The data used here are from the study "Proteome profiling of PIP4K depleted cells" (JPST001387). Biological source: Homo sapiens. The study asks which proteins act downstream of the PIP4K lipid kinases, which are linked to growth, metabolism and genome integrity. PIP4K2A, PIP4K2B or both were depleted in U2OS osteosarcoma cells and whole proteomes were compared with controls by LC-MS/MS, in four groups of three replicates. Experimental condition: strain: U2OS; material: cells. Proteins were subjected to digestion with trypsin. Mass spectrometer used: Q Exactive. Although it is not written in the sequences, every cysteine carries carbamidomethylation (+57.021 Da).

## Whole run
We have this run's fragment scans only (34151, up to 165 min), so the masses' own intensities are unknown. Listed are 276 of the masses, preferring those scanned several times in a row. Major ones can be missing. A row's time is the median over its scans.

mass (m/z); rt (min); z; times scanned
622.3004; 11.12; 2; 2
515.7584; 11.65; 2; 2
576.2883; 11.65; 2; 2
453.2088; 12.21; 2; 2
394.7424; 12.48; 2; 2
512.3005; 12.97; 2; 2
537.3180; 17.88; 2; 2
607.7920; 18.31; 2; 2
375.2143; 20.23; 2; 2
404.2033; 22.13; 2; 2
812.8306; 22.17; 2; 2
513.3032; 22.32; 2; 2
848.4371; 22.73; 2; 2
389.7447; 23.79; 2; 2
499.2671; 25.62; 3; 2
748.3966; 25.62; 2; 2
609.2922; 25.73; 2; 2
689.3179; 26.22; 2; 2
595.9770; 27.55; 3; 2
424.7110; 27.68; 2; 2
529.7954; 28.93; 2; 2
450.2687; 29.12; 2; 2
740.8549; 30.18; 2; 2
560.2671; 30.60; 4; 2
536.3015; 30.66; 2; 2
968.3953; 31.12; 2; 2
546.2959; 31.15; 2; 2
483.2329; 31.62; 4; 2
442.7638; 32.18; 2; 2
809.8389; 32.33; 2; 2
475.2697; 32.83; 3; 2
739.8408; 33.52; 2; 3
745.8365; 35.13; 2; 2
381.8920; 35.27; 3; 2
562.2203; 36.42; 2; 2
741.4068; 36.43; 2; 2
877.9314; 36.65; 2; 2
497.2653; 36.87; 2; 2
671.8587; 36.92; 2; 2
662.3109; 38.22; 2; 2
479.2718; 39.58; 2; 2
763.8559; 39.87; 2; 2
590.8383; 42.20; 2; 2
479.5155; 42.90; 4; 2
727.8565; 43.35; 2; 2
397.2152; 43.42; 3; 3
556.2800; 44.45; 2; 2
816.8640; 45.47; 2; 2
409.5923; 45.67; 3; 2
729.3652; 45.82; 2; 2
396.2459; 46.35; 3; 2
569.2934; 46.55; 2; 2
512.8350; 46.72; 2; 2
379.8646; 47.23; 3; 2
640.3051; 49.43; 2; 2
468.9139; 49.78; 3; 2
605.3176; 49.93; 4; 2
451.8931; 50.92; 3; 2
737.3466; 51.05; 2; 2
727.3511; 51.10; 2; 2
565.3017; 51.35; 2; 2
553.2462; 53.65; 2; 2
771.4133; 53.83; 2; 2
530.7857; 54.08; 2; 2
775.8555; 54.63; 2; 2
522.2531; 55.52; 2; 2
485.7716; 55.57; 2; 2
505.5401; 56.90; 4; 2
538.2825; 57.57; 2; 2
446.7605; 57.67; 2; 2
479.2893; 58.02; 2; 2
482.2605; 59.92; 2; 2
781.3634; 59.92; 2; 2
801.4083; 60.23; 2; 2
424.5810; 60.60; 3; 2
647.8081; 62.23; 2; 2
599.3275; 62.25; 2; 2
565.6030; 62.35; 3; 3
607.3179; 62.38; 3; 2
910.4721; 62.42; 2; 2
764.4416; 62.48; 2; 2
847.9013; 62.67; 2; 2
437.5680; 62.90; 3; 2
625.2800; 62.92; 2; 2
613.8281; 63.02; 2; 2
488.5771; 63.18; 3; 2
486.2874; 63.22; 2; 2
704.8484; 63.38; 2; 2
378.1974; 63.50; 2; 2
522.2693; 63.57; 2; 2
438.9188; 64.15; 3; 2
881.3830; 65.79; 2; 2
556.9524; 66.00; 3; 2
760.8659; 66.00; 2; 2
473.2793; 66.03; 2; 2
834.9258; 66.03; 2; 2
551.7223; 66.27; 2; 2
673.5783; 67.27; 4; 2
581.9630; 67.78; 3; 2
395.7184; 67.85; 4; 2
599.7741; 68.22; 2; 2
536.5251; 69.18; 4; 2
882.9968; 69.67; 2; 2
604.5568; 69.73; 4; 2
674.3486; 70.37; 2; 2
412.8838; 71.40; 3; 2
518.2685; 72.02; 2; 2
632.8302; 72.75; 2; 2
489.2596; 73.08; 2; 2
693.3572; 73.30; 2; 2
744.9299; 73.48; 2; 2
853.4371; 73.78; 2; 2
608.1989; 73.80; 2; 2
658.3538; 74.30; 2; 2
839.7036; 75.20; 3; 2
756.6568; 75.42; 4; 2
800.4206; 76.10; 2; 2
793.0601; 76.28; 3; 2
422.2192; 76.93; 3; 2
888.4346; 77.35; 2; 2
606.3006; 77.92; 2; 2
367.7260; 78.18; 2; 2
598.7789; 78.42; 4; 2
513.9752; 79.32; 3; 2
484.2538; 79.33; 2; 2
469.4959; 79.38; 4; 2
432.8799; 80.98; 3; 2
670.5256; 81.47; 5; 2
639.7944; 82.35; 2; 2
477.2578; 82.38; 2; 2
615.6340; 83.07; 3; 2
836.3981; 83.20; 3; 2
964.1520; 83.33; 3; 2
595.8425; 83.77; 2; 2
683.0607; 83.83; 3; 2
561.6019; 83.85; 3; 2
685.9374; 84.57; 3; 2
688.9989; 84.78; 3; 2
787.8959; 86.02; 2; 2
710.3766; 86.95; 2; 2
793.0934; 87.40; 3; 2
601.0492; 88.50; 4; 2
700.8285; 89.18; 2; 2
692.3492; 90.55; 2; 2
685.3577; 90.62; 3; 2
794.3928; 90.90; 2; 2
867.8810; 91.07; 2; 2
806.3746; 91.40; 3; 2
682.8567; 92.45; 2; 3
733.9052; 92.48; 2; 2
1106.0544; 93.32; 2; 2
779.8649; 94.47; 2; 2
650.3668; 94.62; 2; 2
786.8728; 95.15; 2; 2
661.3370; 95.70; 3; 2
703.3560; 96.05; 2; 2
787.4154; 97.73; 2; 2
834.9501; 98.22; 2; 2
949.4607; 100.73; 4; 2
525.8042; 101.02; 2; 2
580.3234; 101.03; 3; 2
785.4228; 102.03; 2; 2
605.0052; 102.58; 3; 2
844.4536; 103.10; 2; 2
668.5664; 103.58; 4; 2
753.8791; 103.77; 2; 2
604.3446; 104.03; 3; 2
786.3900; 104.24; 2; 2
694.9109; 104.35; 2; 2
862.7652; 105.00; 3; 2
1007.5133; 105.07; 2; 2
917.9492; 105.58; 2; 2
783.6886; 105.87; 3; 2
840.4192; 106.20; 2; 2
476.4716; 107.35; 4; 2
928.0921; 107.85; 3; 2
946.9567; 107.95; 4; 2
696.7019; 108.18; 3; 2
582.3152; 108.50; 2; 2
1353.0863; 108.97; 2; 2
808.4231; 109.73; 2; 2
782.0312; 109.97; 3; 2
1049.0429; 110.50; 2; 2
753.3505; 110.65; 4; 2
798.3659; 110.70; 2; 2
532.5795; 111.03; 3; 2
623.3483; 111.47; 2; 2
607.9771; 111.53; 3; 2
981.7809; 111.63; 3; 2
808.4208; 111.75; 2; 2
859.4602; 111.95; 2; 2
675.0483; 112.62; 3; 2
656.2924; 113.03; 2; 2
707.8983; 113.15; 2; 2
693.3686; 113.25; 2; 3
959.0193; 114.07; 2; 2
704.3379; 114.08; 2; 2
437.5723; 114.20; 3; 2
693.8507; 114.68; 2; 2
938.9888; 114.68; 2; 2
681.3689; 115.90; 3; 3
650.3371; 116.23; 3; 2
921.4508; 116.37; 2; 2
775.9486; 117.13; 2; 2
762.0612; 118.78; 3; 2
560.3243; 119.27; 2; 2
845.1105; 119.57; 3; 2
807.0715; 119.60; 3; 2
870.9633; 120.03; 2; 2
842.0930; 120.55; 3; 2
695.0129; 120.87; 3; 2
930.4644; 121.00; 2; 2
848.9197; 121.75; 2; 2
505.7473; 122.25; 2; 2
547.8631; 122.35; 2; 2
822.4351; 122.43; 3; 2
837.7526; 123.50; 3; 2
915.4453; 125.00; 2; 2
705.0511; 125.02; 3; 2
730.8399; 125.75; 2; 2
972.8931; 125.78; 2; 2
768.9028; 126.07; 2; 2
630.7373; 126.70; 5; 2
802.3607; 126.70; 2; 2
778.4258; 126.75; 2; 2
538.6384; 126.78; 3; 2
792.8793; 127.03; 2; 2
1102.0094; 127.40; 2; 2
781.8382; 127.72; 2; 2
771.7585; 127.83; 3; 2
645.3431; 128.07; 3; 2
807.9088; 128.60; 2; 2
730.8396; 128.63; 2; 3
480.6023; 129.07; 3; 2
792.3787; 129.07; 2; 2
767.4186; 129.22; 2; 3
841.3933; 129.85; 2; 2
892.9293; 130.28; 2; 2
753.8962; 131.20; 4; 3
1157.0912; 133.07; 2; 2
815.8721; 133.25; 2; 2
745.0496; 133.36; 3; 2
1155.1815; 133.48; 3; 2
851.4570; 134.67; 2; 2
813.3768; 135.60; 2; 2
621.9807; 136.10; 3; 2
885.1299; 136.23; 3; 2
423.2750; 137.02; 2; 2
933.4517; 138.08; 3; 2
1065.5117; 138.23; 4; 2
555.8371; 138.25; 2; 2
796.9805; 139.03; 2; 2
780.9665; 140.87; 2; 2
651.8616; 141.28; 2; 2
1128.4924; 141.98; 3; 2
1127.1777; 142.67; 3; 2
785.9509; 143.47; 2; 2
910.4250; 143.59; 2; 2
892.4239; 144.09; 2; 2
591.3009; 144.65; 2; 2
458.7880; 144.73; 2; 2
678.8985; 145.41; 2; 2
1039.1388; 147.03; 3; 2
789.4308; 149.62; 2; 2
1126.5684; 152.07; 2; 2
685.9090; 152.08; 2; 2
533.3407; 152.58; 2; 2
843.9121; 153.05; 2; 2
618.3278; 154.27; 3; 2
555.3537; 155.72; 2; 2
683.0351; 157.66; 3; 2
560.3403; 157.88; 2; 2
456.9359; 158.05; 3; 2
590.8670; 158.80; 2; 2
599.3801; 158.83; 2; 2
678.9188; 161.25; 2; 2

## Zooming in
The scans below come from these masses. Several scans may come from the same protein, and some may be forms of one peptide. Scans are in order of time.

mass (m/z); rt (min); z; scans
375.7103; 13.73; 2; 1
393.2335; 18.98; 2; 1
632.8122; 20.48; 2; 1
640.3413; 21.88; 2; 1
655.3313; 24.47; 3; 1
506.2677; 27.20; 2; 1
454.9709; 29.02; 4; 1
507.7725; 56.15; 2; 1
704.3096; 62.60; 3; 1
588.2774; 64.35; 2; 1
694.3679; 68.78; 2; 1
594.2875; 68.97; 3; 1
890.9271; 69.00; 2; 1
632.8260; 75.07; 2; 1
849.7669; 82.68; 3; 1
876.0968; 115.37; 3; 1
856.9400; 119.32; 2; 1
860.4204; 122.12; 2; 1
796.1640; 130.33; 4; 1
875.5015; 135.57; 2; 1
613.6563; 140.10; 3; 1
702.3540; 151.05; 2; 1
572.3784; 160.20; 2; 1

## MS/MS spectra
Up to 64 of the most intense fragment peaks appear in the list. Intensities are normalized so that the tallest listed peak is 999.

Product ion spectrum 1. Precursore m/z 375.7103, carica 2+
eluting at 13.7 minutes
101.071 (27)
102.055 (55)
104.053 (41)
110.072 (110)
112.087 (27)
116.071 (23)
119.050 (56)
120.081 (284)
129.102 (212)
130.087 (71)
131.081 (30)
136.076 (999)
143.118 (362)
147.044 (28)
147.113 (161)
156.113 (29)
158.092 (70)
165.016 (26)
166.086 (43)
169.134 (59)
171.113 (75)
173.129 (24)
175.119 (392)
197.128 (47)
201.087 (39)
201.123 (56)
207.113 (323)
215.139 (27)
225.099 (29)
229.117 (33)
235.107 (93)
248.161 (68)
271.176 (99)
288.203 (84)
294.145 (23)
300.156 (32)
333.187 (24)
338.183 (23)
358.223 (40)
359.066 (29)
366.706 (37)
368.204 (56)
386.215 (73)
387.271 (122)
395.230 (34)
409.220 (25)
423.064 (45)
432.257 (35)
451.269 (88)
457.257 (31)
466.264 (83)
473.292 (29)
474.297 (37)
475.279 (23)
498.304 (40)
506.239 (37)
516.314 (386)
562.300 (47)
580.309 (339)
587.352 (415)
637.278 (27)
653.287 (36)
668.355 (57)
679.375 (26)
Ranked matches: not identified

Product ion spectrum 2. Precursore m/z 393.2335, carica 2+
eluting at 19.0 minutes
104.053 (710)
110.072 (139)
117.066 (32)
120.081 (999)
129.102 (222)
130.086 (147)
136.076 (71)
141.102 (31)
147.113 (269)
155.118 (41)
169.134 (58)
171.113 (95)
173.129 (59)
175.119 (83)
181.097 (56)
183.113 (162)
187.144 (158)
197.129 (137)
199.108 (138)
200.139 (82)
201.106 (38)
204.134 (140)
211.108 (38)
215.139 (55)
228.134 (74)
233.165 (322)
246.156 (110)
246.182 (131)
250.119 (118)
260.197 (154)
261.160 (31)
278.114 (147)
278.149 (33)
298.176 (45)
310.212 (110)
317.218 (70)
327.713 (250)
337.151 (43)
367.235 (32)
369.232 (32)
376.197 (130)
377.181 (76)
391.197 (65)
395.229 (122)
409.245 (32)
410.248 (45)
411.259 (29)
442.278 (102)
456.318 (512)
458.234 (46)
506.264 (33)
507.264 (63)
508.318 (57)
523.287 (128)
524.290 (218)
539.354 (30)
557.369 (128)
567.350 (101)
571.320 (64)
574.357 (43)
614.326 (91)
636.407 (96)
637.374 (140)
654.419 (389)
Ranked matches:
1) MPTPVIK, 99%
Protein: Fumarate hydratase, mitochondrial (FH, P07954)
Labelled peaks:
104.05	imm. M
129.10	y1-H2O
130.09	y1-NH3
147.11	y1
201.11	a2
260.20	y2
298.18	internal-TPV
310.21	internal-PVI
327.71	y6(2+)
395.23	internal-PTPV
411.26	internal-TPVI
456.32	y4
539.35	y5-H2O
557.37	y5
636.41	y6-H2O
654.42	y6

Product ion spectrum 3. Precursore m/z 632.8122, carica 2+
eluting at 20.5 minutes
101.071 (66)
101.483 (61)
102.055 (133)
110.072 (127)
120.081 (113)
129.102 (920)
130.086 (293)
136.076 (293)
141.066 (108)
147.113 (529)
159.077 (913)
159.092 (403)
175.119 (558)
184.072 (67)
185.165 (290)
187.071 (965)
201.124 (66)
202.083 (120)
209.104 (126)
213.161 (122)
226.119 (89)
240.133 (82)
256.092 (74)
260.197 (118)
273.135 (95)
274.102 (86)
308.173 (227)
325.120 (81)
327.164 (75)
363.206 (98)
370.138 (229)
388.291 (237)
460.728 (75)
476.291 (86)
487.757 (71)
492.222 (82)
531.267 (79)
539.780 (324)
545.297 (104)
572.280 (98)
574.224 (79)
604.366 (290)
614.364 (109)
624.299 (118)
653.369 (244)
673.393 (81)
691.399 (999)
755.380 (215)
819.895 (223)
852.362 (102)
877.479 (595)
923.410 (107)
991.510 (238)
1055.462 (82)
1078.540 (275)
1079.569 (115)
Ranked matches:
1) DASNWSTDKLK, 99%
Protein: Activator of 90 kDa heat shock protein ATPase homolog 1 (AHSA1, O95433)
Labelled peaks:
129.10	y1-H2O
130.09	y1-NH3
147.11	y1
159.08	a2
159.09	imm. W
184.07	internal-SN-H2O
187.07	b2
202.08	internal-SN
256.09	b3-H2O
260.20	y2
274.10	b3
370.14	b4-H2O
388.29	y3
487.76	y8-NH3(2+)
531.27	y9-NH3(2+)
539.78	y9(2+)
574.22	b5
604.37	y5
624.30	parent-NH3(2+)
673.39	y6-H2O
691.40	y6
877.48	y7
991.51	y8
1078.54	y9

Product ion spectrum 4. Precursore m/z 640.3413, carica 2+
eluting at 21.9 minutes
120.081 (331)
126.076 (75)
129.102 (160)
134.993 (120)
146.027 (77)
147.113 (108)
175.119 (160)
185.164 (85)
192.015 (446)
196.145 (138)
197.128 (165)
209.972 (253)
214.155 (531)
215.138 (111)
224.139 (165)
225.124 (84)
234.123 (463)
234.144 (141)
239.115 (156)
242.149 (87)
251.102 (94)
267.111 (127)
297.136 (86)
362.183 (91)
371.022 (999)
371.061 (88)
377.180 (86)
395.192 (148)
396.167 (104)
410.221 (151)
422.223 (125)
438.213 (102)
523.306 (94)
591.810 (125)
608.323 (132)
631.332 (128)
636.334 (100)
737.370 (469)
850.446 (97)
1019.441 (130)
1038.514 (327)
Ranked matches:
1) QISTLESVSTSK, 99%
Protein: E3 UFM1-protein ligase 1 (UFL1, O94874)
Labelled peaks:
129.10	y1-H2O
147.11	y1
214.16	a2
224.14	b2-H2O
225.12	b2-NH3
234.14	y2
242.15	b2
422.22	y4
608.32	y6
631.33	parent-H2O(2+)
737.37	y7
850.45	y8
1038.51	y10

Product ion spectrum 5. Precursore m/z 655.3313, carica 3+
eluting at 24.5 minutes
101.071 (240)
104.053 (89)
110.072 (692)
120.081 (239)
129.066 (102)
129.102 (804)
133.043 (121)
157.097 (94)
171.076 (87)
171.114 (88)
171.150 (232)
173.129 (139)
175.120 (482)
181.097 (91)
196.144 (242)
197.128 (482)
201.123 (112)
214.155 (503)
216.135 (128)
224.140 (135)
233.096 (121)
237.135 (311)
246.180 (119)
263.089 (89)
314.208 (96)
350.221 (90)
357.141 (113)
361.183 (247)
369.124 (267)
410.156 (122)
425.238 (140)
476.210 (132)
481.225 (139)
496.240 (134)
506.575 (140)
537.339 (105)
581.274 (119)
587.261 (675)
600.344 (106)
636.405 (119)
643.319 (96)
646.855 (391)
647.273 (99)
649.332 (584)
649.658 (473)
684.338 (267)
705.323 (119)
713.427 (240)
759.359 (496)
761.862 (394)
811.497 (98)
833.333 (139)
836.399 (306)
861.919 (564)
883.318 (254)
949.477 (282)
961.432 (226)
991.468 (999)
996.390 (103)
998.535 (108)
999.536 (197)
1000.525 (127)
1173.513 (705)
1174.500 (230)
Ranked matches:
1) QLSILVHPDKNQDDADR, 99%
Protein: DnaJ homolog subfamily C member 8 (DNAJC8, O75937)
Labelled peaks:
101.07	a1
110.07	imm. H
173.13	internal-LS-CO
175.12	y1
181.10	y3(2+)
201.12	internal-LS
214.16	a2
224.14	b2-H2O
237.14	internal-VH
314.21	internal-LSI
350.22	internal-LVH
361.18	y3
425.24	b4-NH3
476.21	y4
481.23	y8(2+)
537.34	b5-H2O
587.26	y10(2+)
636.41	b6-H2O
647.27	y11-NH3(2+)
649.33	parent-H2O(3+)
649.66	parent-NH3(3+)
705.32	y12(2+)
761.86	y13(2+)
833.33	y7
861.92	y15(2+)
961.43	y8
1173.51	y10

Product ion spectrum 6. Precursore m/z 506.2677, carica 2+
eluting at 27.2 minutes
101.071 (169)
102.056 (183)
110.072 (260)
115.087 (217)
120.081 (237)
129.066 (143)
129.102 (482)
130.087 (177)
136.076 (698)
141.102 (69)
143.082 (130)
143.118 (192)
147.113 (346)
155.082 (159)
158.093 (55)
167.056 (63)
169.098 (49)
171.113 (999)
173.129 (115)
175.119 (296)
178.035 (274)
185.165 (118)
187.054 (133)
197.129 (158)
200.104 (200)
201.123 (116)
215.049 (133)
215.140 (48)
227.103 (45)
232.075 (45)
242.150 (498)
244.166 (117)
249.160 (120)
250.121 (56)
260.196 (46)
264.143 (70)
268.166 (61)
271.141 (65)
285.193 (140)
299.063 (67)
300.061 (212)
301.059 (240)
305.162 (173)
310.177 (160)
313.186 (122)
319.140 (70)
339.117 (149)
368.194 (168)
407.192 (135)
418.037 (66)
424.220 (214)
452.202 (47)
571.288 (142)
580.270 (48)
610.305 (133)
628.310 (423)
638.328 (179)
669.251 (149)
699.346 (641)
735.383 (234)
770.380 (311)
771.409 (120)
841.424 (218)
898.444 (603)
Ranked matches:
1) LGAAAGFNYK, 99%
Protein: Quinone oxidoreductase PIG3 (TP53I3, Q53FA7)
Labelled peaks:
101.07	internal-GA-CO
115.09	internal-AA-CO
120.08	imm. F
129.07	internal-GA
129.10	y1-H2O
130.09	y1-NH3
136.08	imm. Y
143.08	internal-AA
143.12	a2
147.11	y1
171.11	b2
200.10	internal-GAA
242.15	b3
271.14	internal-GAAA
285.19	a4
310.18	y2
313.19	b4
319.14	internal-GFN
407.19	y3-NH3
424.22	y3
571.29	y4
628.31	y5
699.35	y6
770.38	y7
841.42	y8
898.44	y9

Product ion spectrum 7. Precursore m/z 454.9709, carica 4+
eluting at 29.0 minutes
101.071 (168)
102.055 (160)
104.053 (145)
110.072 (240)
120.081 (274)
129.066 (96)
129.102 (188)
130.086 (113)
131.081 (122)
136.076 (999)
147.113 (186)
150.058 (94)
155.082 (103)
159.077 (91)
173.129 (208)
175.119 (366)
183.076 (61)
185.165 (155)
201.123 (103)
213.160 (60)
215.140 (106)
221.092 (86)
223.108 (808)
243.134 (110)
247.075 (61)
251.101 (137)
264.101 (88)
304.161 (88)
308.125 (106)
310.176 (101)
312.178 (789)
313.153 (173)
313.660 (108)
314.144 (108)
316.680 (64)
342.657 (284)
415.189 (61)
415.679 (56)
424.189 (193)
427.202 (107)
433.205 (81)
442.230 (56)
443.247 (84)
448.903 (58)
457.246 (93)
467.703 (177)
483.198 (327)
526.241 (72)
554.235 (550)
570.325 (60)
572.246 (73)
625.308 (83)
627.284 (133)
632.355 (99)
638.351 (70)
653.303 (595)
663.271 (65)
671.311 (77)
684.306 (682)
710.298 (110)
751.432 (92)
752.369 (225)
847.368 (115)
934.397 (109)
Ranked matches:
1) EAYHAVVLSYGAEDHR, 99%
Protein: NADPH:adrenodoxin oxidoreductase, mitochondrial (FDXR, P22570)
Labelled peaks:
101.07	internal-GA-CO
102.06	a1
110.07	imm. H
129.07	internal-GA
136.08	imm. Y
173.13	internal-LS-CO
175.12	y1
183.08	b2-H2O
185.17	internal-VL-CO
201.12	internal-LS
213.16	internal-VL
221.09	internal-YG
223.11	internal-SY-CO
251.10	internal-SY
308.13	internal-SYG
312.18	y2
314.14	y5(2+)
342.66	y6(2+)
415.68	y7-NH3(2+)
424.19	y7(2+)
427.20	y3
467.70	y8(2+)
483.20	b4-H2O
554.24	b5-H2O
572.25	b5
627.28	y5
653.30	b6-H2O
671.31	b6
684.31	y6
752.37	b7-H2O
847.37	y7
934.40	y8

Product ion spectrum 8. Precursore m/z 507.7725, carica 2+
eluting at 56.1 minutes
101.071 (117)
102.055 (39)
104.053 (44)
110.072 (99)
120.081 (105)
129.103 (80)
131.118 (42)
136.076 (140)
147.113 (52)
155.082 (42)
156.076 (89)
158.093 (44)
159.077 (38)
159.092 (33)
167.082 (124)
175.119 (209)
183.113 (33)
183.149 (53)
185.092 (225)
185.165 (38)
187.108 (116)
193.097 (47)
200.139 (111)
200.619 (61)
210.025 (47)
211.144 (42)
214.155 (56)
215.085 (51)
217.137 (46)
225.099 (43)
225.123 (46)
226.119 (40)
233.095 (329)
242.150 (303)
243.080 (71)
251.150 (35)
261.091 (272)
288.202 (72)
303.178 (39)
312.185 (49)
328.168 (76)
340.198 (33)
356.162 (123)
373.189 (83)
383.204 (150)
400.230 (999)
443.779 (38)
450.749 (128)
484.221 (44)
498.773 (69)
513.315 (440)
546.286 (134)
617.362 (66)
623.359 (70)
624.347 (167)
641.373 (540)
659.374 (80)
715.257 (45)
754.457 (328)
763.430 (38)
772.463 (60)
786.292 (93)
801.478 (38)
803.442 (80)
Ranked matches:
1) EMIQLPGAR, 99%
Protein: NADPH:adrenodoxin oxidoreductase, mitochondrial (FDXR, P22570)
Labelled peaks:
101.07	imm. Q
102.06	a1
104.05	imm. M
155.08	internal-PG
158.09	y1-NH3
175.12	y1
183.15	internal-LP-CO
200.62	y4(2+)
211.14	internal-LP
214.16	internal-IQ-CO
226.12	internal-PGA
233.10	a2
242.15	internal-IQ
243.08	b2-H2O
261.09	b2
303.18	y3
356.16	b3-H2O
373.19	internal-MIQ
383.20	y4-NH3
400.23	y4
484.22	b4-H2O
498.77	parent-H2O(2+)
513.32	y5
624.35	y6-NH3
641.37	y6
754.46	y7

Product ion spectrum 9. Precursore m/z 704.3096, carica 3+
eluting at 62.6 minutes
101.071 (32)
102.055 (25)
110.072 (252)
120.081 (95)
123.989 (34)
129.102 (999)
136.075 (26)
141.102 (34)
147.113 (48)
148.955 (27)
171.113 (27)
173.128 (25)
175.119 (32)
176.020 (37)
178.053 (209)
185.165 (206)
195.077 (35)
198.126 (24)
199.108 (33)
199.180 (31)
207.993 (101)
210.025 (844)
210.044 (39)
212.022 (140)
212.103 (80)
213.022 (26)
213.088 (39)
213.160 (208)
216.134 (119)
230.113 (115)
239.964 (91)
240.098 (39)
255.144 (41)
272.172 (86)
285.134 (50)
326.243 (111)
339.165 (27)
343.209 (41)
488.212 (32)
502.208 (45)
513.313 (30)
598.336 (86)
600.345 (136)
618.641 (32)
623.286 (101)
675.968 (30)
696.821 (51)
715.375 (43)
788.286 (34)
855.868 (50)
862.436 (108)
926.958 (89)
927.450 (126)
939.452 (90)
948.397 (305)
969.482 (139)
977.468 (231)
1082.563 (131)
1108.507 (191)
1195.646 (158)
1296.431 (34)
Ranked matches:
1) SKGESDDFHMDFDSAVAPR, 99%
Protein: DNA topoisomerase 2-alpha (TOP2A, P11388)
Labelled peaks:
102.06	imm. E
110.07	imm. H
120.08	imm. F
175.12	y1
198.13	b2-H2O
199.11	b2-NH3
216.13	b2
255.14	b3-H2O
272.17	y2
343.21	y3
502.21	b9(2+)
513.31	y5
600.35	y6
623.29	y11(2+)
696.82	y12(2+)
715.38	y7
862.44	y8
948.40	y17(2+)
977.47	y9
1108.51	y10

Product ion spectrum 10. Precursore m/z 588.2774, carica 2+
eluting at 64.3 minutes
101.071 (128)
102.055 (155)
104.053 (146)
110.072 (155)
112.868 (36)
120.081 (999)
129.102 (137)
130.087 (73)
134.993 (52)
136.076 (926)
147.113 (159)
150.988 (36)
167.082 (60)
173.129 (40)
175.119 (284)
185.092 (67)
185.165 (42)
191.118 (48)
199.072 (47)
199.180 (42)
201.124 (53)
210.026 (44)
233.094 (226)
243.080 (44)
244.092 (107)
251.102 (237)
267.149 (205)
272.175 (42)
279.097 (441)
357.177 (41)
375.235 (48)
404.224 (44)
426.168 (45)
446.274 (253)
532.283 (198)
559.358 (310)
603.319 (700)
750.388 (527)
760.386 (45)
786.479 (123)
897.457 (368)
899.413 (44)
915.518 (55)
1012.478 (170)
Ranked matches:
1) YDFFAQQTR, 99%
Protein: Mesoderm induction early response protein 1 (MIER1, Q8N108)
Labelled peaks:
101.07	imm. Q
120.08	imm. F
136.08	imm. Y
175.12	y1
251.10	a2
279.10	b2
404.22	y3
426.17	b3
532.28	y4
603.32	y5
750.39	y6
897.46	y7
1012.48	y8

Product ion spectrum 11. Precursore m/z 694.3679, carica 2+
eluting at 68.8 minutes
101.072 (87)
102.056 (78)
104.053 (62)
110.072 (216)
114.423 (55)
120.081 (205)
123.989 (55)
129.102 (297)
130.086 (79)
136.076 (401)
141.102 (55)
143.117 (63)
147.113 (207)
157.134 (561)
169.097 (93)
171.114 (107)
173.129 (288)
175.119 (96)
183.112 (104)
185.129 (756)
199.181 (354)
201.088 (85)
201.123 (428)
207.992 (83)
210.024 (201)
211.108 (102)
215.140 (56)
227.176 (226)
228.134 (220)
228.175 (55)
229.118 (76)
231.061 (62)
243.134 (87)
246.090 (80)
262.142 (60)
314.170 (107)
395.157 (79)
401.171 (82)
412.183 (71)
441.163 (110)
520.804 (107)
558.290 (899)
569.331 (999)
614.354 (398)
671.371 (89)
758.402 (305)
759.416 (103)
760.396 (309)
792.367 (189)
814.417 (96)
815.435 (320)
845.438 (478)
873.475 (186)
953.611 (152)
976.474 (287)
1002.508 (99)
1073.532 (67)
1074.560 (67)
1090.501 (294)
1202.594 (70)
Ranked matches:
1) ALINMSSLPAQDK, 99%
Protein: Nuclear cap-binding protein subunit 3 (NCBP3, Q53F19)
Labelled peaks:
101.07	imm. Q
104.05	imm. M
129.10	y1-H2O
130.09	y1-NH3
147.11	y1
157.13	a2
185.13	b2
262.14	y2
412.18	internal-PAQD
558.29	y5
671.37	y6
758.40	y7
845.44	y8
976.47	y9

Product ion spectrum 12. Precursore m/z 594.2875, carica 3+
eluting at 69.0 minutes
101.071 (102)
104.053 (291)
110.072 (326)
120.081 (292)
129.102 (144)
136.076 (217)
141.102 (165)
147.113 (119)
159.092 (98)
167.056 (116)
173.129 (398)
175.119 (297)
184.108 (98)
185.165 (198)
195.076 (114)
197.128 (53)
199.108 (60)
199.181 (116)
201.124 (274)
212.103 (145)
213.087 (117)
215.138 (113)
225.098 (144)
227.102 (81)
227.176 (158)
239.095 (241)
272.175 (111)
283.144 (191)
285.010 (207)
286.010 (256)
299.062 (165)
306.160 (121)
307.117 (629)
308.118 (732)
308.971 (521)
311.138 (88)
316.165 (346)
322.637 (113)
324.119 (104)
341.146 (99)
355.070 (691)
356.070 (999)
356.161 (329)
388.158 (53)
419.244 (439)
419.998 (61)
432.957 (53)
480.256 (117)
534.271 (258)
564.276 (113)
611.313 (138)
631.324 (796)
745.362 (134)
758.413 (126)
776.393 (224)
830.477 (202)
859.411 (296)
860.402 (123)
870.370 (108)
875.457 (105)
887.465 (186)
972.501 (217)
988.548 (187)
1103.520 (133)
Ranked matches:
1) NPEISHMLNNPDIMR, 99%
Protein: Ubiquilin-1 (UBQLN1, Q9UMX0)
Labelled peaks:
104.05	imm. M
110.07	imm. H
175.12	y1
184.11	a2
195.08	b2-NH3
212.10	b2
306.16	y2
316.17	y5(2+)
324.12	b3-NH3
341.15	b3
419.24	y3
534.27	y4
564.28	internal-PEISH
631.32	y5
745.36	y6
859.41	y7
972.50	y8

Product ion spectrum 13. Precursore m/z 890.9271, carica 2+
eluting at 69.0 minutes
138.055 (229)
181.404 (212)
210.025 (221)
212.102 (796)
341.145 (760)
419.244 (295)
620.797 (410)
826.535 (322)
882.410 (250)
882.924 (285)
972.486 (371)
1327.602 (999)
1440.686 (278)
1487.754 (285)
The same neutral mass as scan 12, in a different charge state and at about the same time. The peaks in common include that scan's b2, b3, y3 and y8.
Ranked matches:
1) NPEISHMLNNPDIMR, 90%
Protein: Ubiquilin-1 (UBQLN1, Q9UMX0)
Labelled peaks:
212.10	b2
341.15	b3
419.24	y3
620.80	y10(2+)
882.41	parent-NH3(2+)
972.49	y8
1327.60	y11
1440.69	y12

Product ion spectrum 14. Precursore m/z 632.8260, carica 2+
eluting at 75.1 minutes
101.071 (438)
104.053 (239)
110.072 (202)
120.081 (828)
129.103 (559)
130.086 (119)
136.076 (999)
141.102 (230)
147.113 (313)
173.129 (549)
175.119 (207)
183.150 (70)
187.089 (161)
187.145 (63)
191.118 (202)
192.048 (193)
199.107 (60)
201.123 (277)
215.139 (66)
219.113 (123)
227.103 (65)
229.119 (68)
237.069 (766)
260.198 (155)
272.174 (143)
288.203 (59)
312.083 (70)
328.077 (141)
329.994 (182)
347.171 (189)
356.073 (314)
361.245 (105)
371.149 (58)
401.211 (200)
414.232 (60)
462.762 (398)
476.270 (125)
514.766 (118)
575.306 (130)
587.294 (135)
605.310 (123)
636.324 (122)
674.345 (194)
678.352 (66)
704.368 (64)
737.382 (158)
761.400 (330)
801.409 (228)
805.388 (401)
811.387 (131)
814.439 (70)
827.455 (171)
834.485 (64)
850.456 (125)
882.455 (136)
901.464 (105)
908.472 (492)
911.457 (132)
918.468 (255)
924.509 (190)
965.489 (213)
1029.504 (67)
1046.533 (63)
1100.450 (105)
Ranked matches:
1) AFQIMQEELR, 90%
Protein: Golgin subfamily B member 1 (GOLGB1, Q14789)
Labelled peaks:
101.07	imm. Q
104.05	imm. M
120.08	imm. F
175.12	y1
191.12	a2
219.11	b2
288.20	y2
347.17	b3
514.77	y8-H2O(2+)
674.35	y5
805.39	y6
918.47	y7
1029.50	y8-NH3
1046.53	y8

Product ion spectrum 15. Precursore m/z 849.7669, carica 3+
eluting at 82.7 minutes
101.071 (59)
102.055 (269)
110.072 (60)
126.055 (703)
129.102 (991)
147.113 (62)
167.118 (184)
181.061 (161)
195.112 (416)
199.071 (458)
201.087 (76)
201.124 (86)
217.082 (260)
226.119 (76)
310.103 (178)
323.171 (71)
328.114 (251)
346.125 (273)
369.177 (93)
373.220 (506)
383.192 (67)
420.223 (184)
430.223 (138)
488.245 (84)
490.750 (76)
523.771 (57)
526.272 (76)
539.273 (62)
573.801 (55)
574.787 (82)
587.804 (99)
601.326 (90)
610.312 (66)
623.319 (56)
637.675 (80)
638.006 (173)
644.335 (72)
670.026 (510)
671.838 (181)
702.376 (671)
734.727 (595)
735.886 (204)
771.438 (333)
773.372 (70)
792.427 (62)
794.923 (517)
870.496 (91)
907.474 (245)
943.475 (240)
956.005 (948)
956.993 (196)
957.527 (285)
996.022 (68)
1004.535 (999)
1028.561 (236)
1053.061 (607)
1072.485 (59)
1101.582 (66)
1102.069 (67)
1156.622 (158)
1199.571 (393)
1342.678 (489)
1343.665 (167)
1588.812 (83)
Ranked matches:
1) (ac)-SSEPPPPPQPPTHQASVGLLDTPR, 99%
Protein: Calcium-regulated heat-stable protein 1 (CARHSP1, Q9Y2V2)
Labelled peaks:
101.07	imm. Q
102.06	a1
110.07	imm. H
167.12	internal-PP-CO
195.11	internal-PP
199.07	b2-H2O
217.08	b2
226.12	internal-PQ
323.17	internal-PPQ
328.11	b3-H2O
346.13	b3
373.22	y3
420.22	internal-PPPQ
488.25	y4
601.33	y5
734.73	y21(3+)
771.44	y7
794.92	y15(2+)
870.50	y8
907.47	y17(2+)
956.01	y18(2+)
957.53	y9
996.02	y19-NH3(2+)
1004.54	y19(2+)
1028.56	y10
1053.06	y20(2+)
1101.58	y21(2+)
1156.62	y11

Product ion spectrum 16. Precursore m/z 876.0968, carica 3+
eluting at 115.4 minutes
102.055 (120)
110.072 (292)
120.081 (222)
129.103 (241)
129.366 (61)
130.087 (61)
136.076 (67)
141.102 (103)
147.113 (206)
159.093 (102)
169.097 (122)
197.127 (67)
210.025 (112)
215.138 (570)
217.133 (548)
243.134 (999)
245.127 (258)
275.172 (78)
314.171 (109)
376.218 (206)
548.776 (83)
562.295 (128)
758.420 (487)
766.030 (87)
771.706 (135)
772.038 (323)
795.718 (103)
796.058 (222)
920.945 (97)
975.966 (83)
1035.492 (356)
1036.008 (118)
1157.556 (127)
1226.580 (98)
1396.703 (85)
Ranked matches:
1) LEAPFTQDDTLGLENSHPVWTQK, 90%
Protein: Transforming acidic coiled-coil-containing protein 3 (TACC3, Q9Y6A5)
Labelled peaks:
102.06	imm. E
110.07	imm. H
120.08	imm. F
129.10	y1-H2O
130.09	y1-NH3
141.10	internal-AP-CO
147.11	y1
159.09	imm. W
169.10	internal-AP
197.13	internal-PV
215.14	a2
217.13	internal-PF-CO
243.13	b2
245.13	internal-PF
275.17	y2
314.17	b3
376.22	y3
548.78	y9(2+)
562.30	y4
758.42	y6
771.71	y20(3+)
772.04	y20(3+) 13C
975.97	y17-NH3(2+)

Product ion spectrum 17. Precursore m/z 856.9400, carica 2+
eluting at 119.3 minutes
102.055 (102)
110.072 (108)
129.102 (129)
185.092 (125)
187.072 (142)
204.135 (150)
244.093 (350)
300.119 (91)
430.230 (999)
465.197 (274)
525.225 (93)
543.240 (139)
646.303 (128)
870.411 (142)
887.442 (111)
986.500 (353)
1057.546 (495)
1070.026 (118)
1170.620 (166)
Ranked matches:
1) DAGEGLLAVQITDPEGK, 99%
Protein: Filamin-A (FLNA, P21333)
Labelled peaks:
102.06	imm. E
129.10	y1-H2O
187.07	b2
204.14	y2
244.09	b3
430.23	y4
525.23	b6-H2O
543.24	b6
646.30	y6
870.41	y8-NH3
887.44	y8
986.50	y9
1057.55	y10
1170.62	y11

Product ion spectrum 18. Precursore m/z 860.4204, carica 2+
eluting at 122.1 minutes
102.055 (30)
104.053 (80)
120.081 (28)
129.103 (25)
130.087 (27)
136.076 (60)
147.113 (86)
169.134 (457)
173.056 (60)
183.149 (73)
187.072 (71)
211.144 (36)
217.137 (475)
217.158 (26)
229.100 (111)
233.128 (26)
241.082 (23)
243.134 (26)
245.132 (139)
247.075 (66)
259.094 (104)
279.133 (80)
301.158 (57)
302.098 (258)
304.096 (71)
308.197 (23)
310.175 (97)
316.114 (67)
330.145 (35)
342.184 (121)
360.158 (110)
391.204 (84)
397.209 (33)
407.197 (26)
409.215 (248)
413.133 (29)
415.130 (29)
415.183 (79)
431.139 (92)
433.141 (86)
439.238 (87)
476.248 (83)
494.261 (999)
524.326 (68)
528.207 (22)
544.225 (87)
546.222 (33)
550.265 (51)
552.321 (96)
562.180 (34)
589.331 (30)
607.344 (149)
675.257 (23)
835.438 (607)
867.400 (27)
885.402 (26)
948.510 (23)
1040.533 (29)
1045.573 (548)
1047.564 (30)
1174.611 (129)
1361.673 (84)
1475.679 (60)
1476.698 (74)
Ranked matches:
1) LMDGEEPLPMLPSYK, 99%
Protein: DNA topoisomerase 2-alpha (TOP2A, P11388)
Labelled peaks:
102.06	imm. E
104.05	imm. M
129.10	y1-H2O
130.09	y1-NH3
136.08	imm. Y
147.11	y1
173.06	internal-DG
183.15	internal-PL-CO
187.07	internal-GE
211.14	internal-PL
217.14	a2
229.10	internal-PM
241.08	internal-EE-H2O
245.13	b2
247.08	internal-MD
259.09	internal-EE
302.10	internal-DGE
304.10	internal-MDG
308.20	internal-PLP
310.18	y2
316.11	internal-GEE
342.18	internal-LPM
360.16	b3
397.21	y3
409.22	y7-H2O(2+)
431.14	internal-DGEE
433.14	internal-MDGE
439.24	internal-PLPM
476.25	y4-H2O
494.26	y4
528.21	b5-H2O
546.22	b5
552.32	internal-PLPML
589.33	y5-H2O
607.34	y5
835.44	y7
885.40	b8
1045.57	y9
1174.61	y10

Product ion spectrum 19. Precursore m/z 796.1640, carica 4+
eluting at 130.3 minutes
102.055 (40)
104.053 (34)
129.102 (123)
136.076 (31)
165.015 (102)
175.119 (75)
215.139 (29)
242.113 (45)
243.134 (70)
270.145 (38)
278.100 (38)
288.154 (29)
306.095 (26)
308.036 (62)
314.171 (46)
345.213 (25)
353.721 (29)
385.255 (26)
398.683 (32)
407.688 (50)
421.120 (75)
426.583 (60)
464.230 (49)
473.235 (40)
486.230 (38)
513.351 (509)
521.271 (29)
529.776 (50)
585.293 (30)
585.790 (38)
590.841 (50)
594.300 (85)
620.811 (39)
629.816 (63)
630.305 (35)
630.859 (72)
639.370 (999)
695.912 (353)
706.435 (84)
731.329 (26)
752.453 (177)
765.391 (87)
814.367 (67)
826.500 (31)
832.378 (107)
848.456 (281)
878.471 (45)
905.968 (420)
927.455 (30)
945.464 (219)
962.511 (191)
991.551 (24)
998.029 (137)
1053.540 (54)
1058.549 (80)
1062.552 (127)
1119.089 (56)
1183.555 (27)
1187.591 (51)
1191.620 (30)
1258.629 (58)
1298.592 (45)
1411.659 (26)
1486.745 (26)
Ranked matches:
1) IHEAAVQELRQRHGQALGELAEQLEQ(deam)AR, 35%
2) IHEAAVQELRQRHGQALGELAEQ(deam)LEQAR, 20%
3) another sequence or form, 45%
Localization is not certain.
Protein: Myosin-14 (MYH14, Q7Z406), if the peptide is right
Labelled peaks (top candidate):
102.06	imm. E
175.12	y1
464.23	y8-H2O(2+)
473.24	y8(2+)
486.23	y4-H2O
521.27	y9-NH3(2+)
529.78	y9(2+)
585.29	y10-H2O(2+)
585.79	y10-NH3(2+)
594.30	y10(2+)
927.46	y8-H2O
945.46	y8
998.03	b18(2+)
1053.54	b19-H2O(2+)
1058.55	y9
1062.55	b19(2+)
1119.09	b20(2+)
1187.59	y10

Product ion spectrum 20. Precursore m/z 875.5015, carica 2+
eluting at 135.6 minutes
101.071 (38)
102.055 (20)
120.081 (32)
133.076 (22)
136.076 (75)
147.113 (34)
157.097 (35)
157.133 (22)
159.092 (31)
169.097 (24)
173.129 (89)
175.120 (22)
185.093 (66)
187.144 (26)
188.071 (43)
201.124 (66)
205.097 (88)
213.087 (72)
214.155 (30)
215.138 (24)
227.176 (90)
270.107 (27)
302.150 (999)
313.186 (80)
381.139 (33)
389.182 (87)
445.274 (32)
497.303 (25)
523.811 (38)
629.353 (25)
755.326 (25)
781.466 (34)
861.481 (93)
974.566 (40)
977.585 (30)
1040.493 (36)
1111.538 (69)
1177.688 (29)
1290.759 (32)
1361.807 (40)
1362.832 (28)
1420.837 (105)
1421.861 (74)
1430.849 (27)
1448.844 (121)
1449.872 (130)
Ranked matches: no peptide assigned

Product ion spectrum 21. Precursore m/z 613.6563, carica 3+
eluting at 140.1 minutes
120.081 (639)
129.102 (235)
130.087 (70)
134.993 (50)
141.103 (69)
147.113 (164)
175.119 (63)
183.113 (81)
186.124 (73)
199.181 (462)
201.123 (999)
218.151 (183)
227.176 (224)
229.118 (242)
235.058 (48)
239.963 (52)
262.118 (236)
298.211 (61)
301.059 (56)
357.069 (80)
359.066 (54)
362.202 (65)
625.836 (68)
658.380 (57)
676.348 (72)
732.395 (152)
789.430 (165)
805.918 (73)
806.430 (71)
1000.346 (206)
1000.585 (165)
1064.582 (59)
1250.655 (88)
Ranked matches:
1) DLFNVDAFKLESLEAK, 99%
Protein: Kinetochore protein NDC80 homolog (NDC80, O14777)
Labelled peaks:
120.08	imm. F
129.10	y1-H2O
130.09	y1-NH3
147.11	y1
201.12	a2
218.15	y2
229.12	b2
262.12	internal-FN
625.84	y11(2+)
676.35	y6
732.40	y13(2+)
789.43	y7
805.92	y14(2+)
1064.58	y9
1250.66	y11

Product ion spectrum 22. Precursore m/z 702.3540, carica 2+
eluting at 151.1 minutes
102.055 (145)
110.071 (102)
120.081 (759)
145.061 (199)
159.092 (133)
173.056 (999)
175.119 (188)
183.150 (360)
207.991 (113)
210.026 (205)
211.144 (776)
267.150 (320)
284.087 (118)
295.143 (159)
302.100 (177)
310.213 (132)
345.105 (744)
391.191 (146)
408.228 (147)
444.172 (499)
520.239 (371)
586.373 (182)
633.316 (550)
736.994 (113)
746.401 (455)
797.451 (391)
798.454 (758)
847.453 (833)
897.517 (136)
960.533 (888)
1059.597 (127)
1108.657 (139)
Ranked matches:
1) (carb)-EGDVLTLLESER, 90%
Protein: Small ribosomal subunit protein eS28 (RPS28, P62857)
Labelled peaks:
102.06	imm. E
145.06	a1
173.06	b1
175.12	y1
345.11	b3
391.19	y3
444.17	b4
520.24	y4
633.32	y5
746.40	y6
847.45	y7
960.53	y8
1059.60	y9

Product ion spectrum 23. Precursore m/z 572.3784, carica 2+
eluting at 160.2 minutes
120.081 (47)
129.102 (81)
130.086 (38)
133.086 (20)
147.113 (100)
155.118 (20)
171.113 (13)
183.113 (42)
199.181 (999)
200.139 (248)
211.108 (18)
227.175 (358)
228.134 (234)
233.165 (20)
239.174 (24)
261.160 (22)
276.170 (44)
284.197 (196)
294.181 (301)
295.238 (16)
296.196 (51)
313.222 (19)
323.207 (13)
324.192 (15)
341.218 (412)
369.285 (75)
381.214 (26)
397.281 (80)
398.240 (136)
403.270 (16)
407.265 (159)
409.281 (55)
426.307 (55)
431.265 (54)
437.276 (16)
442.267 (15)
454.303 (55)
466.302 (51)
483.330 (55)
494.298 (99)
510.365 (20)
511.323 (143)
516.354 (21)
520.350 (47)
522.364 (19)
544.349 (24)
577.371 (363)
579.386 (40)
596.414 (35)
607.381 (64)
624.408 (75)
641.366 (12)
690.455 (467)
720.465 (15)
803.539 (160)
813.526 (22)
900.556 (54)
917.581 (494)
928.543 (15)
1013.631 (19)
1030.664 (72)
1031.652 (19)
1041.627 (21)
Ranked matches:
1) LLNILGLIFK, 99%
Protein: Condensin complex subunit 1 (NCAPD2, Q15021)
Labelled peaks:
120.08	imm. F
129.10	y1-H2O
130.09	y1-NH3
147.11	y1
171.11	internal-LG
199.18	a2
200.14	internal-LN-CO
227.18	b2
228.13	internal-LN
233.17	internal-IF-CO
261.16	internal-IF
276.17	y2-H2O
284.20	internal-ILG
294.18	y2
313.22	a3
323.21	b3-H2O
324.19	b3-NH3
341.22	b3
397.28	internal-ILGL
398.24	internal-NILG
407.27	y3
426.31	a4
431.27	internal-GLIF
437.28	b4-NH3
454.30	b4
520.35	y4
577.37	y5
596.41	a6
607.38	b6-NH3
624.41	b6
690.46	y6
720.47	b7-NH3
803.54	y7
900.56	y8-NH3
917.58	y8
1013.63	y9-NH3
1030.66	y9

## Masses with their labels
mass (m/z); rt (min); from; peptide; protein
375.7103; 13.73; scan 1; not assigned; -
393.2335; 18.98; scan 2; MPTPVIK; FH
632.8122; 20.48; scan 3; DASNWSTDKLK; AHSA1
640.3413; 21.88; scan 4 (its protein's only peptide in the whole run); QISTLESVSTSK; UFL1 (rests on one peptide)
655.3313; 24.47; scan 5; QLSILVHPDKNQDDADR; DNAJC8
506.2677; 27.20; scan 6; LGAAAGFNYK; TP53I3
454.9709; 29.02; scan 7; EAYHAVVLSYGAEDHR; FDXR
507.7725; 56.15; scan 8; EMIQLPGAR; FDXR
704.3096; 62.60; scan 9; SKGESDDFHMDFDSAVAPR; TOP2A
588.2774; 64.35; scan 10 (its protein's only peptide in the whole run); YDFFAQQTR; MIER1 (rests on one peptide)
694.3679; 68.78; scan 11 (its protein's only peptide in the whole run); ALINMSSLPAQDK; NCBP3 (rests on one peptide)
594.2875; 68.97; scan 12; NPEISHMLNNPDIMR; UBQLN1
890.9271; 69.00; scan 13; NPEISHMLNNPDIMR; UBQLN1
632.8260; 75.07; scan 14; AFQIMQEELR; GOLGB1
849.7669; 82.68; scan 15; (ac)-SSEPPPPPQPPTHQASVGLLDTPR; CARHSP1
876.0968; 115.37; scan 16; LEAPFTQDDTLGLENSHPVWTQK; TACC3
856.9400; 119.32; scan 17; DAGEGLLAVQITDPEGK; FLNA
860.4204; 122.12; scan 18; LMDGEEPLPMLPSYK; TOP2A
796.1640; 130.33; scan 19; IHEAAVQELRQRHGQALGELAEQLEQ(deam)AR (only a guess); MYH14, if the peptide is right
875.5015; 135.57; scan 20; not assigned; -
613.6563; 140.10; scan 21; DLFNVDAFKLESLEAK; NDC80
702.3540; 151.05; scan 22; (carb)-EGDVLTLLESER; RPS28
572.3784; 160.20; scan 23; LLNILGLIFK; NCAPD2

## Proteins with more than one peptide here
- Scans 7 and 8: 2 peptides of NADPH:adrenodoxin oxidoreductase, mitochondrial (FDXR, P22570). These scans cover residues 124-139 and 243-251 of its 491 residues.
- Scans 9 and 18: 2 peptides of DNA topoisomerase 2-alpha (TOP2A, P11388). These scans cover residues 879-893 and 1491-1509 of its 1531 residues.